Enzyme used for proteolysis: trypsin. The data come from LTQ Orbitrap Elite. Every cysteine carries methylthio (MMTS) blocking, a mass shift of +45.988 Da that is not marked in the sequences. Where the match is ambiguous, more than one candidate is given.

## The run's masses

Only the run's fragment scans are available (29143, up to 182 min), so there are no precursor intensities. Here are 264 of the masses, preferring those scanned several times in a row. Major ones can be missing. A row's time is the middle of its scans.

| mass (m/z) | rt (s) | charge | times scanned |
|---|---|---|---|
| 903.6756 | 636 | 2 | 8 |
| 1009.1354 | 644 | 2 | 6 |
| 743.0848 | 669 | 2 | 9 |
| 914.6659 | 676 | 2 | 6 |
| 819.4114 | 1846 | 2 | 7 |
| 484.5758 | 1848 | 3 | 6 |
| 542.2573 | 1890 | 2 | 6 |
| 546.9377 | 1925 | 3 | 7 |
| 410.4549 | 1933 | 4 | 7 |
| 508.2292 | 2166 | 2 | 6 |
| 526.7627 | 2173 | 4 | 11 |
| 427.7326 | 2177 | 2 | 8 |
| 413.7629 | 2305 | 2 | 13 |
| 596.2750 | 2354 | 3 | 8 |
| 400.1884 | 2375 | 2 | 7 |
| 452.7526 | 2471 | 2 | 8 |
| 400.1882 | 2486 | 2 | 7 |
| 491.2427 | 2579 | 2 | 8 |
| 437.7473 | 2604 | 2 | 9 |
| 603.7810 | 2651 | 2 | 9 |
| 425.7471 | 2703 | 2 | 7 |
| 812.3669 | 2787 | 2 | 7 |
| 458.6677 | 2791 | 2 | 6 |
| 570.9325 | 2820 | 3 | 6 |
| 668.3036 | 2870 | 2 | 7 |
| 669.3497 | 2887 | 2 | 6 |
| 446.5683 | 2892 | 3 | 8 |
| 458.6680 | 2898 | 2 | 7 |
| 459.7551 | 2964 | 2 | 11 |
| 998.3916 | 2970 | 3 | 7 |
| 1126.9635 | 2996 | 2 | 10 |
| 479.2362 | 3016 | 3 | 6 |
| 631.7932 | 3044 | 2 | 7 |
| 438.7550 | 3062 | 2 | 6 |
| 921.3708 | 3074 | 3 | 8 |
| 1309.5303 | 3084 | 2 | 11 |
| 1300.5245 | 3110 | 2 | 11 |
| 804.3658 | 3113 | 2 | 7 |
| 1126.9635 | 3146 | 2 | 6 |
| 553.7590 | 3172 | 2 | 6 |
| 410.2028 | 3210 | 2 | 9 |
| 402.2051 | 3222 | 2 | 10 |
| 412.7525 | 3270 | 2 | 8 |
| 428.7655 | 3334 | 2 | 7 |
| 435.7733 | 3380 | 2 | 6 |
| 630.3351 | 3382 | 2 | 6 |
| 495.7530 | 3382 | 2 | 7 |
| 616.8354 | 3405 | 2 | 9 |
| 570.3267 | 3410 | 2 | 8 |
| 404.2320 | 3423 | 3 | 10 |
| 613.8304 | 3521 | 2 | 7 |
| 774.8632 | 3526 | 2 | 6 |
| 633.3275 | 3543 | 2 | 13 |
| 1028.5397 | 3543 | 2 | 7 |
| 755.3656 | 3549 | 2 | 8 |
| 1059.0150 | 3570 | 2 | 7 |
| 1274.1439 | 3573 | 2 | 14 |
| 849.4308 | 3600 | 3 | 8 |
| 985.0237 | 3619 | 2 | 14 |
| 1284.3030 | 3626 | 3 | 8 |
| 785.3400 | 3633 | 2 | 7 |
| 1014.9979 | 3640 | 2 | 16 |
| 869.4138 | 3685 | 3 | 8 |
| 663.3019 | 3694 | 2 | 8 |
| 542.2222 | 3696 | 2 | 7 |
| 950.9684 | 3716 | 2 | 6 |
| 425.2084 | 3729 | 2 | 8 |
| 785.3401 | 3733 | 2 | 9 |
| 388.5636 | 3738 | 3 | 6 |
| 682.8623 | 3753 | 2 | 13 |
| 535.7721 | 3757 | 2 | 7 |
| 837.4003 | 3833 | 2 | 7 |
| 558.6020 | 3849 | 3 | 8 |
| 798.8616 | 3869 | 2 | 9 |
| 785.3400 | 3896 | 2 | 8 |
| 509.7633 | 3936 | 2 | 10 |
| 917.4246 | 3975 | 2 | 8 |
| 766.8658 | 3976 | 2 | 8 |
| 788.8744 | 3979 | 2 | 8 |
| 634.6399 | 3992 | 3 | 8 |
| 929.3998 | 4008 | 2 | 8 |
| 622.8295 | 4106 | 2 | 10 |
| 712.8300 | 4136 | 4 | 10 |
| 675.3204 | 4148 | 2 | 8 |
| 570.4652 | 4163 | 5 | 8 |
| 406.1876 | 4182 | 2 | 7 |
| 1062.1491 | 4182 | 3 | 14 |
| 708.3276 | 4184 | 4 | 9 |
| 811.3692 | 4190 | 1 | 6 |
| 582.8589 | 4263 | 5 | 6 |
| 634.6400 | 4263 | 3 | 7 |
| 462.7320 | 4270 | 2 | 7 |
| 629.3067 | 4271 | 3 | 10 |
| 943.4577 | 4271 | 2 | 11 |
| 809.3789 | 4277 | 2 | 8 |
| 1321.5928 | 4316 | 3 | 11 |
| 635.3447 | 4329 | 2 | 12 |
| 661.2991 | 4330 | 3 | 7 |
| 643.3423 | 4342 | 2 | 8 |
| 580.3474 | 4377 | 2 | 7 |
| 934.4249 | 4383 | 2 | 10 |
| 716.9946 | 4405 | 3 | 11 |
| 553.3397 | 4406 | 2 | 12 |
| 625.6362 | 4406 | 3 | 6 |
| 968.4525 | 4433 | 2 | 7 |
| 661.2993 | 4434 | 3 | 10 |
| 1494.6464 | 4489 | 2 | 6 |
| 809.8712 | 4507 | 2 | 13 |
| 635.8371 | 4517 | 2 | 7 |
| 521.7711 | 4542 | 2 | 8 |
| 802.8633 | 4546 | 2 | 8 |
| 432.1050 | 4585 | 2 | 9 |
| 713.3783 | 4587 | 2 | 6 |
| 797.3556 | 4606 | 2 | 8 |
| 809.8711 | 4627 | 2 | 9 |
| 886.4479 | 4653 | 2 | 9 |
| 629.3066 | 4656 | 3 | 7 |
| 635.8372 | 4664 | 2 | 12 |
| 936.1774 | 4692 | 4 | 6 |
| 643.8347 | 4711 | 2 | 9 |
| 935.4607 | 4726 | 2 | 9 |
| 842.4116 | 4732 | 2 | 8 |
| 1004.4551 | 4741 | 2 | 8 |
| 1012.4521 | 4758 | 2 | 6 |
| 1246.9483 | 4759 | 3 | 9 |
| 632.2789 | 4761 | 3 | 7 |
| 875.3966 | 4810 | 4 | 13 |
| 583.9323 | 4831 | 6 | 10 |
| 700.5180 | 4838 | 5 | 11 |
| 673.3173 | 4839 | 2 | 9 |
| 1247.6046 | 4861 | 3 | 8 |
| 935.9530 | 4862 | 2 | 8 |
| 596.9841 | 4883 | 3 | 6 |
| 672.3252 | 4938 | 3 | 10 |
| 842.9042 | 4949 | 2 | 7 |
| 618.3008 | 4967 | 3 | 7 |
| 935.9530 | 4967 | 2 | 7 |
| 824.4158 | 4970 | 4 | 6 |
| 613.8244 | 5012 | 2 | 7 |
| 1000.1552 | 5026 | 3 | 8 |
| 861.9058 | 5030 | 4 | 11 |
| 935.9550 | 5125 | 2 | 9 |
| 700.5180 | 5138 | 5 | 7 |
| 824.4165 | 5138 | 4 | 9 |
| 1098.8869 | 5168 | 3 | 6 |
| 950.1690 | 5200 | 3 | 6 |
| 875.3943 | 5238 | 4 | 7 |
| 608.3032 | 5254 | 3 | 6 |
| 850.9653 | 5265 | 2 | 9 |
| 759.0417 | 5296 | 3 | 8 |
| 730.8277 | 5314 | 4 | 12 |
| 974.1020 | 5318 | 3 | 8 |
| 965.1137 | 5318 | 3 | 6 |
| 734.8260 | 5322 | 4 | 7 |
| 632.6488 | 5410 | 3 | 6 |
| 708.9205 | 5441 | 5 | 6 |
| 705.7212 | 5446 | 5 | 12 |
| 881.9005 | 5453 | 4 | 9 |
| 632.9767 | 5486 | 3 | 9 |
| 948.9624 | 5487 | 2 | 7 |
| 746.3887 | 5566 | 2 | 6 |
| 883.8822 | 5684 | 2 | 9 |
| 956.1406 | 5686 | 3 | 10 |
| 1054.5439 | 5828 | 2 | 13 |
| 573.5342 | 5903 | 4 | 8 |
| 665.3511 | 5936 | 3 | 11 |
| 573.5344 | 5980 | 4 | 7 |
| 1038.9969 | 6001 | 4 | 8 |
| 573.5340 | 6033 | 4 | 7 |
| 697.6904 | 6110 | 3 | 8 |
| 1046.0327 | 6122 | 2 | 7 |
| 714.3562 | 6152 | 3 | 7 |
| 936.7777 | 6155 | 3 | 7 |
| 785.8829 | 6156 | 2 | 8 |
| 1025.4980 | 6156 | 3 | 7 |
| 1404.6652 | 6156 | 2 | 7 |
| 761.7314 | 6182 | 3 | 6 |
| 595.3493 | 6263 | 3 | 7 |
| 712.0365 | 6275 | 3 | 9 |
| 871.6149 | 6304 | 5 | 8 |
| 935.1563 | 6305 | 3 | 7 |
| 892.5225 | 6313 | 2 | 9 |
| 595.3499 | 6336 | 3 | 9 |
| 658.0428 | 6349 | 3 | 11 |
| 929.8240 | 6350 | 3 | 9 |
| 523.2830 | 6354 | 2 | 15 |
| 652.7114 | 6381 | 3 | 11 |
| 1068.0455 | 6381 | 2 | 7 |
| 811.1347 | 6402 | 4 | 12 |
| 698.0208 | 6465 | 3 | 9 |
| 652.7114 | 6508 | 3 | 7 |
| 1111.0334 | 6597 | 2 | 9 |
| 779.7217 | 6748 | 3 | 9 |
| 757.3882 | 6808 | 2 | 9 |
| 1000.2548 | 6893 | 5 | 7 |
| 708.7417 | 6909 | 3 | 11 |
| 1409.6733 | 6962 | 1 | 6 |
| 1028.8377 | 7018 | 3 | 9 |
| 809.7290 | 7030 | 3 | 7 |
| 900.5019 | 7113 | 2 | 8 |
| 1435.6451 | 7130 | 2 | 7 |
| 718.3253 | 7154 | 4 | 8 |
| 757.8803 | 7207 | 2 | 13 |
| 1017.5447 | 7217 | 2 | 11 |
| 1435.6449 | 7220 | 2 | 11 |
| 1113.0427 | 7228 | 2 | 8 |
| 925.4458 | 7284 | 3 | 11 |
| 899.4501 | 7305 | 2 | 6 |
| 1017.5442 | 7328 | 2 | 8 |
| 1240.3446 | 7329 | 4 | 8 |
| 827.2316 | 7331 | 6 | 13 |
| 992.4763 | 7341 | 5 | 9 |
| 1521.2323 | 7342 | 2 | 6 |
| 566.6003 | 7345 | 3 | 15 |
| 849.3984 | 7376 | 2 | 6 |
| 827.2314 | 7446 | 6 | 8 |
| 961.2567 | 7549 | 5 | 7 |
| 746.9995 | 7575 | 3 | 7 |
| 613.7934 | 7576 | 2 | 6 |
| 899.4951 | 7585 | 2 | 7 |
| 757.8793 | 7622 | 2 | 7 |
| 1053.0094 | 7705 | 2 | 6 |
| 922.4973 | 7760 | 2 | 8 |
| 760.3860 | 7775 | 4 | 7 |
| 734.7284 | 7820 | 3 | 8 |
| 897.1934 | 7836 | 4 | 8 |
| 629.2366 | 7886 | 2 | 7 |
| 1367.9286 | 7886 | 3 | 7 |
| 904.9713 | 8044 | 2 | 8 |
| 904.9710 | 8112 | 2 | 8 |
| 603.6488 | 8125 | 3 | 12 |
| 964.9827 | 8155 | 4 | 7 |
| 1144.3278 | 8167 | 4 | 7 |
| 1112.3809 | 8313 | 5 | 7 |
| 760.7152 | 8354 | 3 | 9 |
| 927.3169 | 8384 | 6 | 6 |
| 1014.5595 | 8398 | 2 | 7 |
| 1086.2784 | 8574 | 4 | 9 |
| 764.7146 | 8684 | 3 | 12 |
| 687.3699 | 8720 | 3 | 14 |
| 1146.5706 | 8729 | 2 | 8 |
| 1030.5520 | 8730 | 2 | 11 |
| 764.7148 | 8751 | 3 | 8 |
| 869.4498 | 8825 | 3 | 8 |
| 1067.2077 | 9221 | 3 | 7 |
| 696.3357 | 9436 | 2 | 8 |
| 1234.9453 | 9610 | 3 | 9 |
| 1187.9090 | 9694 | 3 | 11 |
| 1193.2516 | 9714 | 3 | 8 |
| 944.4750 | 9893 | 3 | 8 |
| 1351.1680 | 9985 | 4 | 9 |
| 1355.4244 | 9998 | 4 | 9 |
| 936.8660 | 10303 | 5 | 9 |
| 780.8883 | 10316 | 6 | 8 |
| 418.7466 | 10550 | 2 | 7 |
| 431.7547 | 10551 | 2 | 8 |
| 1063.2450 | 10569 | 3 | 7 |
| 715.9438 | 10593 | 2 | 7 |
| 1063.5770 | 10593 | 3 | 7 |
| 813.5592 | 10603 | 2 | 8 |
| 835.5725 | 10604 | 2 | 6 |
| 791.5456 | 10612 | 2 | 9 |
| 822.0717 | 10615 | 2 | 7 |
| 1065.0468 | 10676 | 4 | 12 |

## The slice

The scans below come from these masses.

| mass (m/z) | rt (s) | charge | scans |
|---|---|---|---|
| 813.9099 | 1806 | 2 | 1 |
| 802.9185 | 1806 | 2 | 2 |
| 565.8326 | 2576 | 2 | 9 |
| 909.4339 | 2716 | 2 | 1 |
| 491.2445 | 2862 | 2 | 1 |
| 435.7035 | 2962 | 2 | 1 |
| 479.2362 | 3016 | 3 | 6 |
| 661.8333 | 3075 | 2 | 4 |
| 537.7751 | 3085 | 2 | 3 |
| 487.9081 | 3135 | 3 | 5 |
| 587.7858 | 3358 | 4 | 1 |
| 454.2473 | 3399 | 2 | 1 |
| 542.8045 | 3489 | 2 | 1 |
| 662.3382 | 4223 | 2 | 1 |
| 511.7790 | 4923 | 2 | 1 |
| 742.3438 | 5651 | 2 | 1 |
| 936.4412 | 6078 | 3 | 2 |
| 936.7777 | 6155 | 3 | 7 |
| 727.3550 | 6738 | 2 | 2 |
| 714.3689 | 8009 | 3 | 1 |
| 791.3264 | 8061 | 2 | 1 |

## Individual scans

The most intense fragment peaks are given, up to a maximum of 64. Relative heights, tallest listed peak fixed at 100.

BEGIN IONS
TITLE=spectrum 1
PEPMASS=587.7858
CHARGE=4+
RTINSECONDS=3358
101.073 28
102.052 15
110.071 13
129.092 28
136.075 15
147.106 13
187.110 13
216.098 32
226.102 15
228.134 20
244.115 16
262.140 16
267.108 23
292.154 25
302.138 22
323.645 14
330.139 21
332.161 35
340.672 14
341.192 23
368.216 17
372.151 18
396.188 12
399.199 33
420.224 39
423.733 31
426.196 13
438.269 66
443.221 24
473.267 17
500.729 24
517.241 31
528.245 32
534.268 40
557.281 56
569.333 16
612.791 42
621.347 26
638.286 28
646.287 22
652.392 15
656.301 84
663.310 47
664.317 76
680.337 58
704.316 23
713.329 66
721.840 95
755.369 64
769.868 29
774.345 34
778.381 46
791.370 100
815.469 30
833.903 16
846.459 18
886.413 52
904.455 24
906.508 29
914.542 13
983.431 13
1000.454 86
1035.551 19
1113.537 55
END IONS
Labelled peaks: {"y(12)^2+": 721.840, "y(13)^2+": 778.381, "b(3)": 420.224, "b(4)": 534.268, "b(5)": 663.310, "b(5)^2+": 332.161, "b(6)": 791.370, "b(6)^2+": 396.188, "b(7)": 904.455, "y(11)-17^2+": 656.301, "y(12)-17^2+": 713.329, "y(13)-17^2+": 769.868, "y(14)-17^2+": 833.903, "b(4)-17": 517.241, "b(5)-17": 646.287, "b(5)-17^2+": 323.645, "b(6)-17": 774.345, "internal-QNE": 372.151, "imm. Q": 101.073, "imm. H": 110.071, "imm. Y": 136.075, "b(5) isotope": 664.317}
Suggested sequence: KYQNEQLNGQLNM[+15.9949]VQEHEK with an M+2 precursor [0.85]

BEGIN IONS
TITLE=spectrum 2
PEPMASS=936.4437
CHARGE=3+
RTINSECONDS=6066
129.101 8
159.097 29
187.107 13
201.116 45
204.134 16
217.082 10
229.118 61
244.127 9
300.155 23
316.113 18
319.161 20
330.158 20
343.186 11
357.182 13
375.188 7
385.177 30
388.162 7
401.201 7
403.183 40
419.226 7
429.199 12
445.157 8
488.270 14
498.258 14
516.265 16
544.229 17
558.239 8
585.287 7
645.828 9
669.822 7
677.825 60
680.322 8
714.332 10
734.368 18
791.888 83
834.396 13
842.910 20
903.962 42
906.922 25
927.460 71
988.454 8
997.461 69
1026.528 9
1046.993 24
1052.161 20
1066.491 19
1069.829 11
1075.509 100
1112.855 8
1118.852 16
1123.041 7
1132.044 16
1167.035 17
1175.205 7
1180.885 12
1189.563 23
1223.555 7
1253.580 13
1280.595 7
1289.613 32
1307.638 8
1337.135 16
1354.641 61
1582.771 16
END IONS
Labelled peaks: none made
Suggested sequence: unknown

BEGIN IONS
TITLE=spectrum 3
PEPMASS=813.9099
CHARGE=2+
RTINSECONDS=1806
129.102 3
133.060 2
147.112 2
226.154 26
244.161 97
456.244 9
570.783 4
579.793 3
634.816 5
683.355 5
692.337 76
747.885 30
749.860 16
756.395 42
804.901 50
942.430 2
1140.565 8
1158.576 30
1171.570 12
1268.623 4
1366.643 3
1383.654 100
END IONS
Labelled peaks: {"y(1)": 147.112, "y(4)": 456.244, "y(10)": 1158.576, "y(10)^2+": 579.793, "y(13)^2+": 756.395, "b(8)": 942.430, "b(10)": 1171.570, "b(11)": 1268.623, "b(11)^2+": 634.816, "b(12)": 1383.654, "b(12)^2+": 692.337, "y(1)-18": 129.102, "y(2)-18": 226.154, "y(10)-18": 1140.565, "y(10)-18^2+": 570.783, "y(12)-18^2+": 683.355, "y(13)-17^2+": 747.885, "prec-18^2+": 804.901}
Suggested sequence: DQPKPQPETKPDPK and a sodium ion in place of a proton (+21.982 Da), position not fixed by the fragments [0.90]

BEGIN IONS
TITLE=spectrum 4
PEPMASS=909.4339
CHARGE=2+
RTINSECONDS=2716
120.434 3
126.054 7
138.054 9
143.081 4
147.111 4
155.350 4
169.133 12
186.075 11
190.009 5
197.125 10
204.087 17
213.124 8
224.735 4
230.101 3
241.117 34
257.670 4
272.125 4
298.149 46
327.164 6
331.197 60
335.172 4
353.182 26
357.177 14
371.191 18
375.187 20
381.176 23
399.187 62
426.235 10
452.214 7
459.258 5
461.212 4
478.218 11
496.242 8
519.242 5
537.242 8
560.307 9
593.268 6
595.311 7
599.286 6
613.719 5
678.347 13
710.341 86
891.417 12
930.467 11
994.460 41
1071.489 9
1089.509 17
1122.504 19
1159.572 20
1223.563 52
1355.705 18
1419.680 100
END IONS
Labelled peaks: {"y(1)": 147.111, "y(3)": 331.197, "y(4)": 459.258, "y(5)": 560.307, "y(9)": 994.460, "y(10)": 1122.504, "y(11)": 1223.563, "y(13)": 1419.680, "y(13)^2+": 710.341, "b(2)": 241.117, "b(4)": 399.187, "b(5)": 496.242, "b(6)": 595.311, "b(4)-18": 381.176, "b(7)-18": 678.347, "a(2)": 213.124, "a(4)": 371.191, "internal-TQP": 327.164, "internal-PVTQ": 426.235}
Suggested sequence: [+26.0157]-VDGTPVTQGM[+15.9949]ETTQPSK [0.85]

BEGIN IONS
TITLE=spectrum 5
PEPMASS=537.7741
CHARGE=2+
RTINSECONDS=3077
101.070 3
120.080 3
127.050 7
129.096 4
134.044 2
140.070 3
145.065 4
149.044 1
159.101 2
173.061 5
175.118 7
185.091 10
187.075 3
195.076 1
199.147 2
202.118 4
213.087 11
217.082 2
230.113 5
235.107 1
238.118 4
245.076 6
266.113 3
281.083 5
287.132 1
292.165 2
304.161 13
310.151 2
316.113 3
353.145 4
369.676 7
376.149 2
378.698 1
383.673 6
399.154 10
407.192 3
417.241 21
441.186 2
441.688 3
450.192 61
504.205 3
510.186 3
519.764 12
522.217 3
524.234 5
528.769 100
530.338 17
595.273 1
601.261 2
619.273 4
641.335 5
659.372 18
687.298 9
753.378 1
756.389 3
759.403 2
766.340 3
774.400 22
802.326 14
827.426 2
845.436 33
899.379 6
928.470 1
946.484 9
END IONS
Labelled peaks: {"y(1)": 175.118, "y(2)": 304.161, "y(3)": 417.241, "y(4)": 530.338, "y(5)": 659.372, "y(6)": 774.400, "y(7)": 845.436, "y(8)": 946.484, "b(2)": 230.113, "y(2)-17": 287.132, "y(6)-18": 756.389, "y(6)-18^2+": 378.698, "y(7)-18": 827.426, "y(8)-18": 928.470, "b(2)-17": 213.087, "b(4)-17": 399.154, "b(7)-18": 753.378, "a(1)": 101.070, "a(2)": 202.118, "prec-18^2+": 528.769, "internal-DE-28": 217.082, "internal-DE": 245.076, "internal-ADE": 316.113}
Suggested sequence: QTADELIER [0.99]

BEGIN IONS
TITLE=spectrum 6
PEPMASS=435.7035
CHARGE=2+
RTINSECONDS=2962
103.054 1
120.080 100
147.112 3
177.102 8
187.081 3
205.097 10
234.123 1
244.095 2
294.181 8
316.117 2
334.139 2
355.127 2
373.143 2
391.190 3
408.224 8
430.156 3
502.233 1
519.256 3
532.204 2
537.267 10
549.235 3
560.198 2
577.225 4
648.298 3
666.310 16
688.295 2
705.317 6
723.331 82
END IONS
Labelled peaks: {"y(1)": 147.112, "y(2)": 294.181, "y(3)": 408.224, "y(4)": 537.267, "y(5)": 666.310, "y(6)": 723.331, "b(2)": 205.097, "b(3)": 334.139, "b(5)": 577.225, "y(4)-18": 519.256, "y(5)-18": 648.298, "y(6)-18": 705.317, "b(5)-17": 560.198, "a(2)": 177.102, "internal-EN": 244.095, "internal-GEEN": 430.156, "imm. F": 120.080}
Suggested sequence: FGEENFK [0.99]

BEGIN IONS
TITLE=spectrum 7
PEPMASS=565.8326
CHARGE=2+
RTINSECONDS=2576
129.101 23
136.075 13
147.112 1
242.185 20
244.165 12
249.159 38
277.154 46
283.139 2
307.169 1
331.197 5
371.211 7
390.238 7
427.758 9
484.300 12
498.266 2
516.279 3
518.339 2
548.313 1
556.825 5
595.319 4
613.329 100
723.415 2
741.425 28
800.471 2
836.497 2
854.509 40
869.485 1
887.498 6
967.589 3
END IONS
Labelled peaks: {"y(1)": 147.112, "y(2)": 244.165, "y(3)": 331.197, "y(8)": 854.509, "y(8)^2+": 427.758, "y(9)": 967.589, "y(9)^2+": 484.300, "b(2)": 277.154, "b(7)": 800.471, "b(8)": 887.498, "y(1)-18": 129.101, "y(8)-18": 836.497, "b(4)-17": 516.279, "b(5)-17": 613.329, "b(5)-17^2+": 307.169, "b(8)-18": 869.485, "a(2)": 249.159, "prec-18^2+": 556.825, "imm. Y": 136.075}
Suggested sequence: YLQKPGLSPK [0.99]

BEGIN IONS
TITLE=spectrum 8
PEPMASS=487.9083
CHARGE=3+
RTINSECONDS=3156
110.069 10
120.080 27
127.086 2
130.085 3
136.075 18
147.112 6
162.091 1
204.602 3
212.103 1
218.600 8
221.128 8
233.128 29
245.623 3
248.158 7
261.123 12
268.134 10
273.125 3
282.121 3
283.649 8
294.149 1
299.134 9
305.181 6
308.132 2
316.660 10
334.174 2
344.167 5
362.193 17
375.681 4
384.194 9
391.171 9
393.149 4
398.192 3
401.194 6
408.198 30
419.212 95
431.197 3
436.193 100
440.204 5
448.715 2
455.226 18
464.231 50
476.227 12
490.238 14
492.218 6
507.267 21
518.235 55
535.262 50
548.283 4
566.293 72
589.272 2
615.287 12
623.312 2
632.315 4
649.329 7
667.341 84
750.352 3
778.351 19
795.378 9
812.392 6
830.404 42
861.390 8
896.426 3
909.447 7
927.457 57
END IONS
Labelled peaks: none made
Suggested sequence: unidentified

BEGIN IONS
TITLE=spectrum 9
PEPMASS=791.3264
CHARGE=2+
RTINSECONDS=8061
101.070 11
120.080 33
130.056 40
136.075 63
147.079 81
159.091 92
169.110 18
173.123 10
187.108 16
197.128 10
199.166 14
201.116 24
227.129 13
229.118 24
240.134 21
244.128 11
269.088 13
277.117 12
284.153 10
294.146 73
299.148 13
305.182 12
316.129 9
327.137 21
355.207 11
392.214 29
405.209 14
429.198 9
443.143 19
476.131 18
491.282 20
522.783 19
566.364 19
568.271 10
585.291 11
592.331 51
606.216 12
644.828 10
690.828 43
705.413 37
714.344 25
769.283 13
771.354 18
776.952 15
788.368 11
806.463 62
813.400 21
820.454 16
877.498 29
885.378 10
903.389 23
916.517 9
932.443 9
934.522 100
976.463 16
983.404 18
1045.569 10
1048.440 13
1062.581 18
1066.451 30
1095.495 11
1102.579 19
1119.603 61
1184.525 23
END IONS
Labelled peaks: {"y(1)": 147.079, "y(2)": 294.146, "y(3)": 443.143, "y(4)": 606.216, "y(5)": 769.283, "b(2)": 229.118, "b(4)": 429.198, "b(7)": 714.344, "b(8)": 813.400, "b(9)": 976.463, "y(2)-17": 277.117, "internal-YYC": 476.131, "imm. Q": 101.070, "imm. F": 120.080, "imm. Y": 136.075}
Suggested sequence: VEAEDLGVYYCFQ [0.90]

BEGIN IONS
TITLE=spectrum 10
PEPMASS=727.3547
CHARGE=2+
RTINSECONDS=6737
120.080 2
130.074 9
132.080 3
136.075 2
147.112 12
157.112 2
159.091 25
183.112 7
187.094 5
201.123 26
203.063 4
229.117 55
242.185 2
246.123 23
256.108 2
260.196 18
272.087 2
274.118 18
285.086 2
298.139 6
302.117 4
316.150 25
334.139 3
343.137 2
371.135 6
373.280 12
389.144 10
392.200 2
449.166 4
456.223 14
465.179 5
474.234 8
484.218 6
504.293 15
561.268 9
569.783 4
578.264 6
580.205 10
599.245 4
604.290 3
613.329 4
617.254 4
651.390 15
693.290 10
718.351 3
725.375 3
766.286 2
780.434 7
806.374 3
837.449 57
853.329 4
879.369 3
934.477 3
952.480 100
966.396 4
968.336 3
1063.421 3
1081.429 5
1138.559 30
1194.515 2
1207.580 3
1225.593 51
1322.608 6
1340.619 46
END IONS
Labelled peaks: {"y(1)": 147.112, "y(2)": 260.196, "y(3)": 373.280, "y(5)": 651.390, "y(6)": 780.434, "y(7)": 837.449, "y(8)": 952.480, "y(9)": 1138.559, "y(9)^2+": 569.783, "y(10)": 1225.593, "y(11)": 1340.619, "b(2)": 229.117, "b(3)": 316.150, "b(5)": 617.254, "b(9)": 1081.429, "b(10)": 1194.515, "y(2)-18": 242.185, "y(8)-18": 934.477, "y(9)-17^2+": 561.268, "y(10)-18": 1207.580, "y(10)-18^2+": 604.290, "y(11)-18": 1322.608, "b(3)-18": 298.139, "b(4)-18": 484.218, "b(5)-18": 599.245, "b(9)-18": 1063.421, "a(2)": 201.123, "prec-18^2+": 718.351, "internal-SW-28": 246.123, "internal-SW-18": 256.108, "internal-SW": 274.118, "internal-GEF": 334.139, "internal-DSW-18": 371.135, "internal-DSW": 389.144, "internal-FMI": 392.200, "internal-DGEF": 449.166, "internal-GEFM": 465.179, "imm. F": 120.080, "imm. W": 159.091}
Suggested sequence: IDSWDGEFMIIK [0.99]

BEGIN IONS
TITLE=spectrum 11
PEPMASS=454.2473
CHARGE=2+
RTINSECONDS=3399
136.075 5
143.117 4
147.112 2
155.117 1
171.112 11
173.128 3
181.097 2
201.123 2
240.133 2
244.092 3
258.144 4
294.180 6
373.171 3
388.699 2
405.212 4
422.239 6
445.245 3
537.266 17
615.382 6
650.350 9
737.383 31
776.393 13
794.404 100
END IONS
Labelled peaks: {"y(1)": 147.112, "y(2)": 294.180, "y(3)": 422.239, "y(4)": 537.266, "y(5)": 650.350, "y(6)": 737.383, "y(7)": 794.404, "b(2)": 171.112, "b(3)": 258.144, "y(3)-17": 405.212, "y(7)-18": 776.393, "y(7)-18^2+": 388.699, "b(3)-18": 240.133, "a(2)": 143.117, "prec-18^2+": 445.245, "internal-SI-28": 173.128, "internal-SI": 201.123, "internal-DQ": 244.092, "internal-GSID": 373.171}
Suggested sequence: IGSIDQFK [0.99]

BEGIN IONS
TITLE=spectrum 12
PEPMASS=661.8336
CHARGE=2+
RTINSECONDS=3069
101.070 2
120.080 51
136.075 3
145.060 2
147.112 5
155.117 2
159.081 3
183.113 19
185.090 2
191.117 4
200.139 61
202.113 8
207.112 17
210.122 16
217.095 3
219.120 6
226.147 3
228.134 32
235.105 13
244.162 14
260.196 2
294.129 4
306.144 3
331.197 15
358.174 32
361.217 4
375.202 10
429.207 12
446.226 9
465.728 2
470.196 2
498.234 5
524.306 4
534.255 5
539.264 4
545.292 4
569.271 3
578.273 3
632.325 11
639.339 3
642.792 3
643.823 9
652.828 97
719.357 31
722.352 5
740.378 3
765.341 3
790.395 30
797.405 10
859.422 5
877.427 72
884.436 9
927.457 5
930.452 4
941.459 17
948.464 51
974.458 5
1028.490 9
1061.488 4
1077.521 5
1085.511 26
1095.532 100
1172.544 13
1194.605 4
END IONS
Labelled peaks: {"y(1)": 147.112, "y(3)": 331.197, "y(4)": 446.226, "y(5)": 545.292, "y(6)": 632.325, "y(7)": 719.357, "y(8)": 790.395, "y(10)": 948.464, "y(11)": 1095.532, "y(12)": 1194.605, "b(2)": 228.134, "b(3)": 375.202, "y(10)-18": 930.452, "y(10)-18^2+": 465.728, "y(11)-18": 1077.521, "y(11)-18^2+": 539.264, "b(2)-18": 210.122, "b(3)-17": 358.174, "b(9)-18": 859.422, "b(10)-18": 974.458, "b(11)-18": 1061.488, "a(1)": 101.070, "a(2)": 200.139, "prec-18^2+": 652.828, "internal-FAS": 306.144, "imm. F": 120.080}
Suggested sequence: QVFASASSVDSPK [0.99]

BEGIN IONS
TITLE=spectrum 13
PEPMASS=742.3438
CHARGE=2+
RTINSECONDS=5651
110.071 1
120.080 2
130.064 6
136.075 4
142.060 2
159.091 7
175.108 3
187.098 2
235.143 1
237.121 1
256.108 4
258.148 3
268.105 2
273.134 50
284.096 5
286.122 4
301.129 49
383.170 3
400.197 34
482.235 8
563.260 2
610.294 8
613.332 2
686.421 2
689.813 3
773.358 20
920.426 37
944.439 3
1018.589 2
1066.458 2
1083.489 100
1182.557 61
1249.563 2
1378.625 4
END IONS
Labelled peaks: {"y(4)": 482.235, "y(5)": 610.294, "y(6)": 773.358, "y(7)": 920.426, "y(8)": 1083.489, "y(9)": 1182.557, "b(2)": 301.129, "b(3)": 400.197, "b(4)": 563.260, "y(8)-17": 1066.458, "b(3)-17": 383.170, "a(2)": 273.134, "imm. F": 120.080, "imm. Y": 136.075, "imm. W": 159.091}
Suggested sequence: NWVYFYQGYSR with an M+1 precursor [0.99]

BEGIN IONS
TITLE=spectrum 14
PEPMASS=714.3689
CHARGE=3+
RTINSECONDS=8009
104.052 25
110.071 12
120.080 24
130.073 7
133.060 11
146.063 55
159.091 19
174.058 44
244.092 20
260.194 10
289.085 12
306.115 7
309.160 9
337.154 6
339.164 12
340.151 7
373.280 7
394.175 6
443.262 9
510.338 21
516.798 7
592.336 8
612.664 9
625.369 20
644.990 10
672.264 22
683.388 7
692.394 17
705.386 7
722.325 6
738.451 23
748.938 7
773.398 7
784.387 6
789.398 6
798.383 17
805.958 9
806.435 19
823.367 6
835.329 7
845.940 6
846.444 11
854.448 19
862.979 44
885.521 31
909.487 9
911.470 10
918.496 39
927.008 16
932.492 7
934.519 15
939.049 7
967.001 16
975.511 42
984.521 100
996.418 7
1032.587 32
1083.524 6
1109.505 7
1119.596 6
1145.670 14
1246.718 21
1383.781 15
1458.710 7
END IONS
Labelled peaks: {"y(2)": 260.194, "y(3)": 373.280, "y(4)": 510.338, "y(5)": 625.369, "y(6)": 738.451, "y(7)": 885.521, "y(7)^2+": 443.262, "y(8)": 1032.587, "y(8)^2+": 516.798, "y(9)": 1145.670, "y(10)": 1246.718, "y(11)": 1383.781, "y(11)^2+": 692.394, "y(12)^2+": 748.938, "y(13)^2+": 805.958, "y(14)^2+": 862.979, "y(15)^2+": 927.008, "y(16)^2+": 984.521, "b(1)": 174.058, "b(2)": 289.085, "b(8)": 996.418, "b(9)": 1109.505, "y(11)-18^2+": 683.388, "y(15)-17^2+": 918.496, "y(16)-18^2+": 975.511, "a(1)": 146.063, "internal-DQ": 244.092, "imm. M": 104.052, "imm. H": 110.071, "imm. F": 120.080}
Suggested sequence: [+42.0106]-MDQNNLHTLFFIDHILK [0.99]

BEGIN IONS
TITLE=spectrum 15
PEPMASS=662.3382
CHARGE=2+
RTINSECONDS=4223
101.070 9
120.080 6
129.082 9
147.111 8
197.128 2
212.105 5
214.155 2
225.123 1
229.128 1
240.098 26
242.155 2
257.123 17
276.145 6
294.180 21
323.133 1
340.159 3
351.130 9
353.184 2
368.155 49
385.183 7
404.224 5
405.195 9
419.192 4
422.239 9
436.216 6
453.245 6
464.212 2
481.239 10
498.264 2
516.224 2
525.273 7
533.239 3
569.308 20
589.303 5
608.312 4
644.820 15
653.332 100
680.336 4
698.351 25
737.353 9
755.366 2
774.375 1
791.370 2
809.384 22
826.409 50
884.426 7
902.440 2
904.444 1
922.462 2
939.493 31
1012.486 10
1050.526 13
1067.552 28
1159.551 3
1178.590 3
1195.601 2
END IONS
Labelled peaks: {"y(1)": 147.111, "y(2)": 294.180, "y(3)": 422.239, "y(4)": 569.308, "y(5)": 698.351, "y(6)": 826.409, "y(7)": 939.493, "y(8)": 1067.552, "y(9)": 1195.601, "b(2)": 257.123, "b(3)": 385.183, "b(4)": 498.264, "b(6)": 755.366, "b(7)": 902.440, "y(5)-18": 680.336, "y(6)-17": 809.384, "y(6)-17^2+": 405.195, "y(7)-17": 922.462, "y(8)-17": 1050.526, "y(8)-18^2+": 525.273, "y(9)-17": 1178.590, "y(9)-18^2+": 589.303, "b(2)-17": 240.098, "b(3)-17": 368.155, "b(4)-17": 481.239, "b(5)-18": 608.312, "b(6)-18": 737.353, "b(7)-18": 884.426, "b(8)-18": 1012.486, "b(9)-18": 1159.551, "a(1)": 101.070, "a(2)": 229.128, "prec-18^2+": 653.332, "internal-QEFQ": 533.239, "imm. F": 120.080}
Suggested sequence: QQQIQEFQFK [0.99]

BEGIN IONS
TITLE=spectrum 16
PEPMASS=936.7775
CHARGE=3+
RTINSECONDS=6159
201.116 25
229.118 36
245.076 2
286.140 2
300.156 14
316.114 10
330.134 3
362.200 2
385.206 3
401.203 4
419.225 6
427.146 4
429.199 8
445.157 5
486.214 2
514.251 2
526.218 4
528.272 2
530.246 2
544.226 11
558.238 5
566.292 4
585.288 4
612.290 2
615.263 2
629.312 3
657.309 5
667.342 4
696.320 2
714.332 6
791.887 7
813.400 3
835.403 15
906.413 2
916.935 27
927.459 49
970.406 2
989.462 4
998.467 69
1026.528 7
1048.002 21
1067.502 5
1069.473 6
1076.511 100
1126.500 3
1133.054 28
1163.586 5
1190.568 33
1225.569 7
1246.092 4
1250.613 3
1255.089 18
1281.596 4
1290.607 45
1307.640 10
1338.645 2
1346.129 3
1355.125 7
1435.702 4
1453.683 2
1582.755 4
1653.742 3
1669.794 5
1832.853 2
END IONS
Labelled peaks: {"y(12)": 1126.500, "y(13)": 1225.569, "y(14)": 1338.645, "y(15)": 1435.702}
Suggested sequence: SHSTGGLQDTGNQSPLVSPSAM[+15.9949]SSSATGK with an M+3 precursor [0.55]

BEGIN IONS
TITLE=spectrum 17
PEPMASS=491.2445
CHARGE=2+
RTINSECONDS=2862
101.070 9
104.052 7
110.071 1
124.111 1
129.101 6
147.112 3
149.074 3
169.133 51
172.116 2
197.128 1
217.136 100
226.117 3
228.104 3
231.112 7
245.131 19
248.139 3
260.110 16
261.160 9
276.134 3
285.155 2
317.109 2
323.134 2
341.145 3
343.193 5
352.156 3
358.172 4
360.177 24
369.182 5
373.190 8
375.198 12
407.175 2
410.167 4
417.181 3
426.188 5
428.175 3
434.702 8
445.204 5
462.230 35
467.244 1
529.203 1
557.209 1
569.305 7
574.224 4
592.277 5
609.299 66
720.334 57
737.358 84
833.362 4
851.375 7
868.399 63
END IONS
Labelled peaks: {"y(1)": 147.112, "y(3)": 375.198, "y(4)": 462.230, "y(5)": 609.299, "y(6)": 737.358, "y(6)^2+": 369.182, "y(7)": 868.399, "y(7)^2+": 434.702, "b(2)": 245.131, "b(3)": 373.190, "y(1)-18": 129.101, "y(3)-17": 358.172, "y(4)-17": 445.204, "y(5)-17": 592.277, "y(6)-17": 720.334, "y(6)-18^2+": 360.177, "y(7)-17": 851.375, "y(7)-17^2+": 426.188, "a(2)": 217.136, "internal-QF-28": 248.139, "internal-QF": 276.134, "internal-MQF": 407.175, "imm. Q": 101.070, "imm. M": 104.052}
Suggested sequence: IMQFSNNK [0.95]

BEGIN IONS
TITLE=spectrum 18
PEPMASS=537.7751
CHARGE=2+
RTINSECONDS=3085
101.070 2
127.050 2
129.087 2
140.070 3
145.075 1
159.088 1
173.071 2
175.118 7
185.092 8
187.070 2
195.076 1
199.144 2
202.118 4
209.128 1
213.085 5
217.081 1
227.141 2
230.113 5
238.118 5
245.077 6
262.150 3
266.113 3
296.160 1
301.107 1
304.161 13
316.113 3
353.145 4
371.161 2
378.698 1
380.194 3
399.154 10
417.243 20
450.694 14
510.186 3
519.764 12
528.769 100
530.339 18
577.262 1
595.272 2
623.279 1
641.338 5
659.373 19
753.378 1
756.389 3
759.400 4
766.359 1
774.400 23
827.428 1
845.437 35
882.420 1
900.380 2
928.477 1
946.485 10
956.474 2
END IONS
Same precursor as scan 5 and at about the same time. Recurring here: that scan's b(2), y(1), y(2), y(3), y(5), y(6), y(7) and y(8).
Labelled peaks: {"y(1)": 175.118, "y(2)": 304.161, "y(3)": 417.243, "y(5)": 659.373, "y(6)": 774.400, "y(7)": 845.437, "y(8)": 946.485, "b(2)": 230.113, "y(6)-18": 756.389, "y(6)-18^2+": 378.698, "y(7)-18": 827.428, "y(8)-18": 928.477, "b(2)-17": 213.085, "b(4)-17": 399.154, "b(7)-18": 753.378, "b(8)-18": 882.420, "a(1)": 101.070, "a(2)": 202.118, "prec-18^2+": 528.769, "internal-AD": 187.070, "internal-DE-28": 217.081, "internal-DE": 245.077, "internal-ADE": 316.113}
Suggested sequence: QTADELIER [0.99]

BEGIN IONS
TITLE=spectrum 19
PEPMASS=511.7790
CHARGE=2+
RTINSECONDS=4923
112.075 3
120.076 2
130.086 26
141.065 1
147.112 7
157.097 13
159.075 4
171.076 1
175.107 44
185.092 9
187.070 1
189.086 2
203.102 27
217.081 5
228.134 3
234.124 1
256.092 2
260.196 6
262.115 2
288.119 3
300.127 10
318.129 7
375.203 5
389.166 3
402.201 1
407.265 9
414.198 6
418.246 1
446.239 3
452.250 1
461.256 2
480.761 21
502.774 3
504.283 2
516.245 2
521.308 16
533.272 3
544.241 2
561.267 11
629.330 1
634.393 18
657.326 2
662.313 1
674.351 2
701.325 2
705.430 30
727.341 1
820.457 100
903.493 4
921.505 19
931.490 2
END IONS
Labelled peaks: {"y(1)": 147.112, "y(2)": 260.196, "y(3)": 407.265, "y(4)": 521.308, "y(5)": 634.393, "y(6)": 705.430, "y(7)": 820.457, "y(8)": 921.505, "y(8)^2+": 461.256, "b(2)": 203.102, "b(3)": 318.129, "b(4)": 389.166, "y(1)-17": 130.086, "y(4)-17": 504.283, "y(8)-18": 903.493, "y(8)-18^2+": 452.250, "b(2)-18": 185.092, "a(2)": 175.107, "prec-18^2+": 502.774, "internal-DA-28": 159.075, "internal-DA": 187.070, "internal-TD-28": 189.086, "internal-TD": 217.081, "internal-LN": 228.134, "internal-TDA": 288.119, "internal-LNF": 375.203, "internal-DALN": 414.198, "internal-ALNF": 446.239}
Suggested sequence: TTDALNFLK [0.99]

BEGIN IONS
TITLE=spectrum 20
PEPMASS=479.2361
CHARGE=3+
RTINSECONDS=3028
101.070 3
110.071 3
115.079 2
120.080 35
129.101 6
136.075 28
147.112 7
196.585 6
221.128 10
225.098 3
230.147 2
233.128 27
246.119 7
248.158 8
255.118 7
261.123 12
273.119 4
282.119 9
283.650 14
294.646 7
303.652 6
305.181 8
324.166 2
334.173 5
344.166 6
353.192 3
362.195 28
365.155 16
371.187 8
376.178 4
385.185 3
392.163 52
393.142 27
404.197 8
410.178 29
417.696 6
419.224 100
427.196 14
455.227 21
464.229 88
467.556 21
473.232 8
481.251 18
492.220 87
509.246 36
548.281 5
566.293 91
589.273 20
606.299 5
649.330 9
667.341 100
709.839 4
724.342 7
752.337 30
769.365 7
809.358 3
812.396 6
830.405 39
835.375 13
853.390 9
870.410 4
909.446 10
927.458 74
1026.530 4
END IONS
Labelled peaks: {"y(1)": 147.112, "y(4)^2+": 233.128, "y(5)": 566.293, "y(5)^2+": 283.650, "y(6)": 667.341, "y(6)^2+": 334.173, "y(7)": 830.405, "b(5)": 606.299, "b(6)": 769.365, "b(7)": 870.410, "y(1)-18": 129.101, "y(5)-18": 548.281, "y(6)-18": 649.330, "y(7)-18": 812.396, "b(5)-17": 589.273, "b(6)-17": 752.337, "prec-18^3+": 473.232, "internal-TNG": 273.119, "imm. Q": 101.070, "imm. F": 120.080, "imm. Y": 136.075}
Suggested sequence: YNQLSYTTNGFK [0.85]

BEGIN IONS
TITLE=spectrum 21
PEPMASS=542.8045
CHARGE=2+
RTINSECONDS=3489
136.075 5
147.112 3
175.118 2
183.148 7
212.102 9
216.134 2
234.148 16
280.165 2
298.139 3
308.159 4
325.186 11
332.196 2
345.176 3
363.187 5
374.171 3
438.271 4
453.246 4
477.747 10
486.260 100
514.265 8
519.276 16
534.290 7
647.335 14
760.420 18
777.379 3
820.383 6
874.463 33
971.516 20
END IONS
Labelled peaks: {"y(1)": 147.112, "y(2)": 234.148, "y(3)": 363.187, "y(5)": 519.276, "y(6)": 647.335, "y(7)": 760.420, "y(8)": 874.463, "y(9)": 971.516, "y(9)^2+": 486.260, "b(3)": 325.186, "b(4)": 438.271, "y(2)-18": 216.134, "y(3)-18": 345.176, "y(9)-17^2+": 477.747, "b(3)-17": 308.159, "a(2)": 183.148, "prec-17^2+": 534.290, "internal-PN": 212.102, "internal-PNLQ": 453.246}
Suggested sequence: LPNLQGVESK [0.99]

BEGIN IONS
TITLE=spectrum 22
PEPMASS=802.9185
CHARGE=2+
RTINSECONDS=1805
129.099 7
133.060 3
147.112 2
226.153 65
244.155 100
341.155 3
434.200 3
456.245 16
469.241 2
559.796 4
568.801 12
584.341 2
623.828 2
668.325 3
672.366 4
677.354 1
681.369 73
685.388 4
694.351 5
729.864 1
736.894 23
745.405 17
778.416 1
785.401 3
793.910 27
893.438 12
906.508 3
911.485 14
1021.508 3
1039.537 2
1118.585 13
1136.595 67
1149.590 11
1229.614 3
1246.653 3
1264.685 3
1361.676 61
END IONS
Compared with scan 3, this peptide measures about 21.98 Da lighter. Recurring here: that scan's y(1) and y(4). Moved by the same mass, divided by the ion's charge: that scan's b(10) to 1149.590, b(11) to 1246.653, b(11)^2+ to 623.828, b(12) to 1361.676, y(10) to 1136.595.
Labelled peaks: {"y(1)": 147.112, "y(4)": 456.245, "y(5)": 584.341, "y(6)": 685.388, "y(8)": 911.485, "y(9)": 1039.537, "y(10)": 1136.595, "y(10)^2+": 568.801, "y(11)": 1264.685, "y(12)^2+": 681.369, "y(13)^2+": 745.405, "b(4)": 469.241, "b(6)": 694.351, "b(10)": 1149.590, "b(11)": 1246.653, "b(11)^2+": 623.828, "b(12)": 1361.676, "b(13)^2+": 729.864, "y(2)-18": 226.153, "y(10)-18": 1118.585, "y(10)-18^2+": 559.796, "y(12)-18^2+": 672.366, "y(13)-17^2+": 736.894, "b(11)-17": 1229.614, "prec-18^2+": 793.910, "internal-PETKPD": 668.325}
Suggested sequence: DQPKPQPETKPDPK [0.99]

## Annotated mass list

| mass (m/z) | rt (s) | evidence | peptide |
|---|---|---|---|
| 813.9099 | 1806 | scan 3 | DQPKPQPETKPDPK and a sodium ion in place of a proton (+21.982 Da), position not fixed by the fragments |
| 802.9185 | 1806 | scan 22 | DQPKPQPETKPDPK |
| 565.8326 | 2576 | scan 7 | YLQKPGLSPK |
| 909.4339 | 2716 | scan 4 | [+26.0157]-VDGTPVTQGM[+15.9949]ETTQPSK |
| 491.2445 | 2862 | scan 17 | IMQFSNNK |
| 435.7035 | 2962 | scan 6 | FGEENFK |
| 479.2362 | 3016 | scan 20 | YNQLSYTTNGFK |
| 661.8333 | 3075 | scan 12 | QVFASASSVDSPK |
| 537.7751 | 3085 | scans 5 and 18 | QTADELIER |
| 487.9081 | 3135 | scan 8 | unknown |
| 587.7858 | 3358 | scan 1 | KYQNEQLNGQLNM[+15.9949]VQEHEK with an M+2 precursor |
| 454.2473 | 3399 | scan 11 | IGSIDQFK |
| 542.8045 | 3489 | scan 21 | LPNLQGVESK |
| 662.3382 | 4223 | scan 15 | QQQIQEFQFK |
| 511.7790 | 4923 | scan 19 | TTDALNFLK |
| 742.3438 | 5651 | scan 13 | NWVYFYQGYSR with an M+1 precursor |
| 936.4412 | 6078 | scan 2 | unknown |
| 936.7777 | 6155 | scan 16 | SHSTGGLQDTGNQSPLVSPSAM[+15.9949]SSSATGK with an M+3 precursor (uncertain) |
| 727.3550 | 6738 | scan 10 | IDSWDGEFMIIK |
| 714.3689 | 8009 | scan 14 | [+42.0106]-MDQNNLHTLFFIDHILK |
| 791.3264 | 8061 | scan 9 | VEAEDLGVYYCFQ |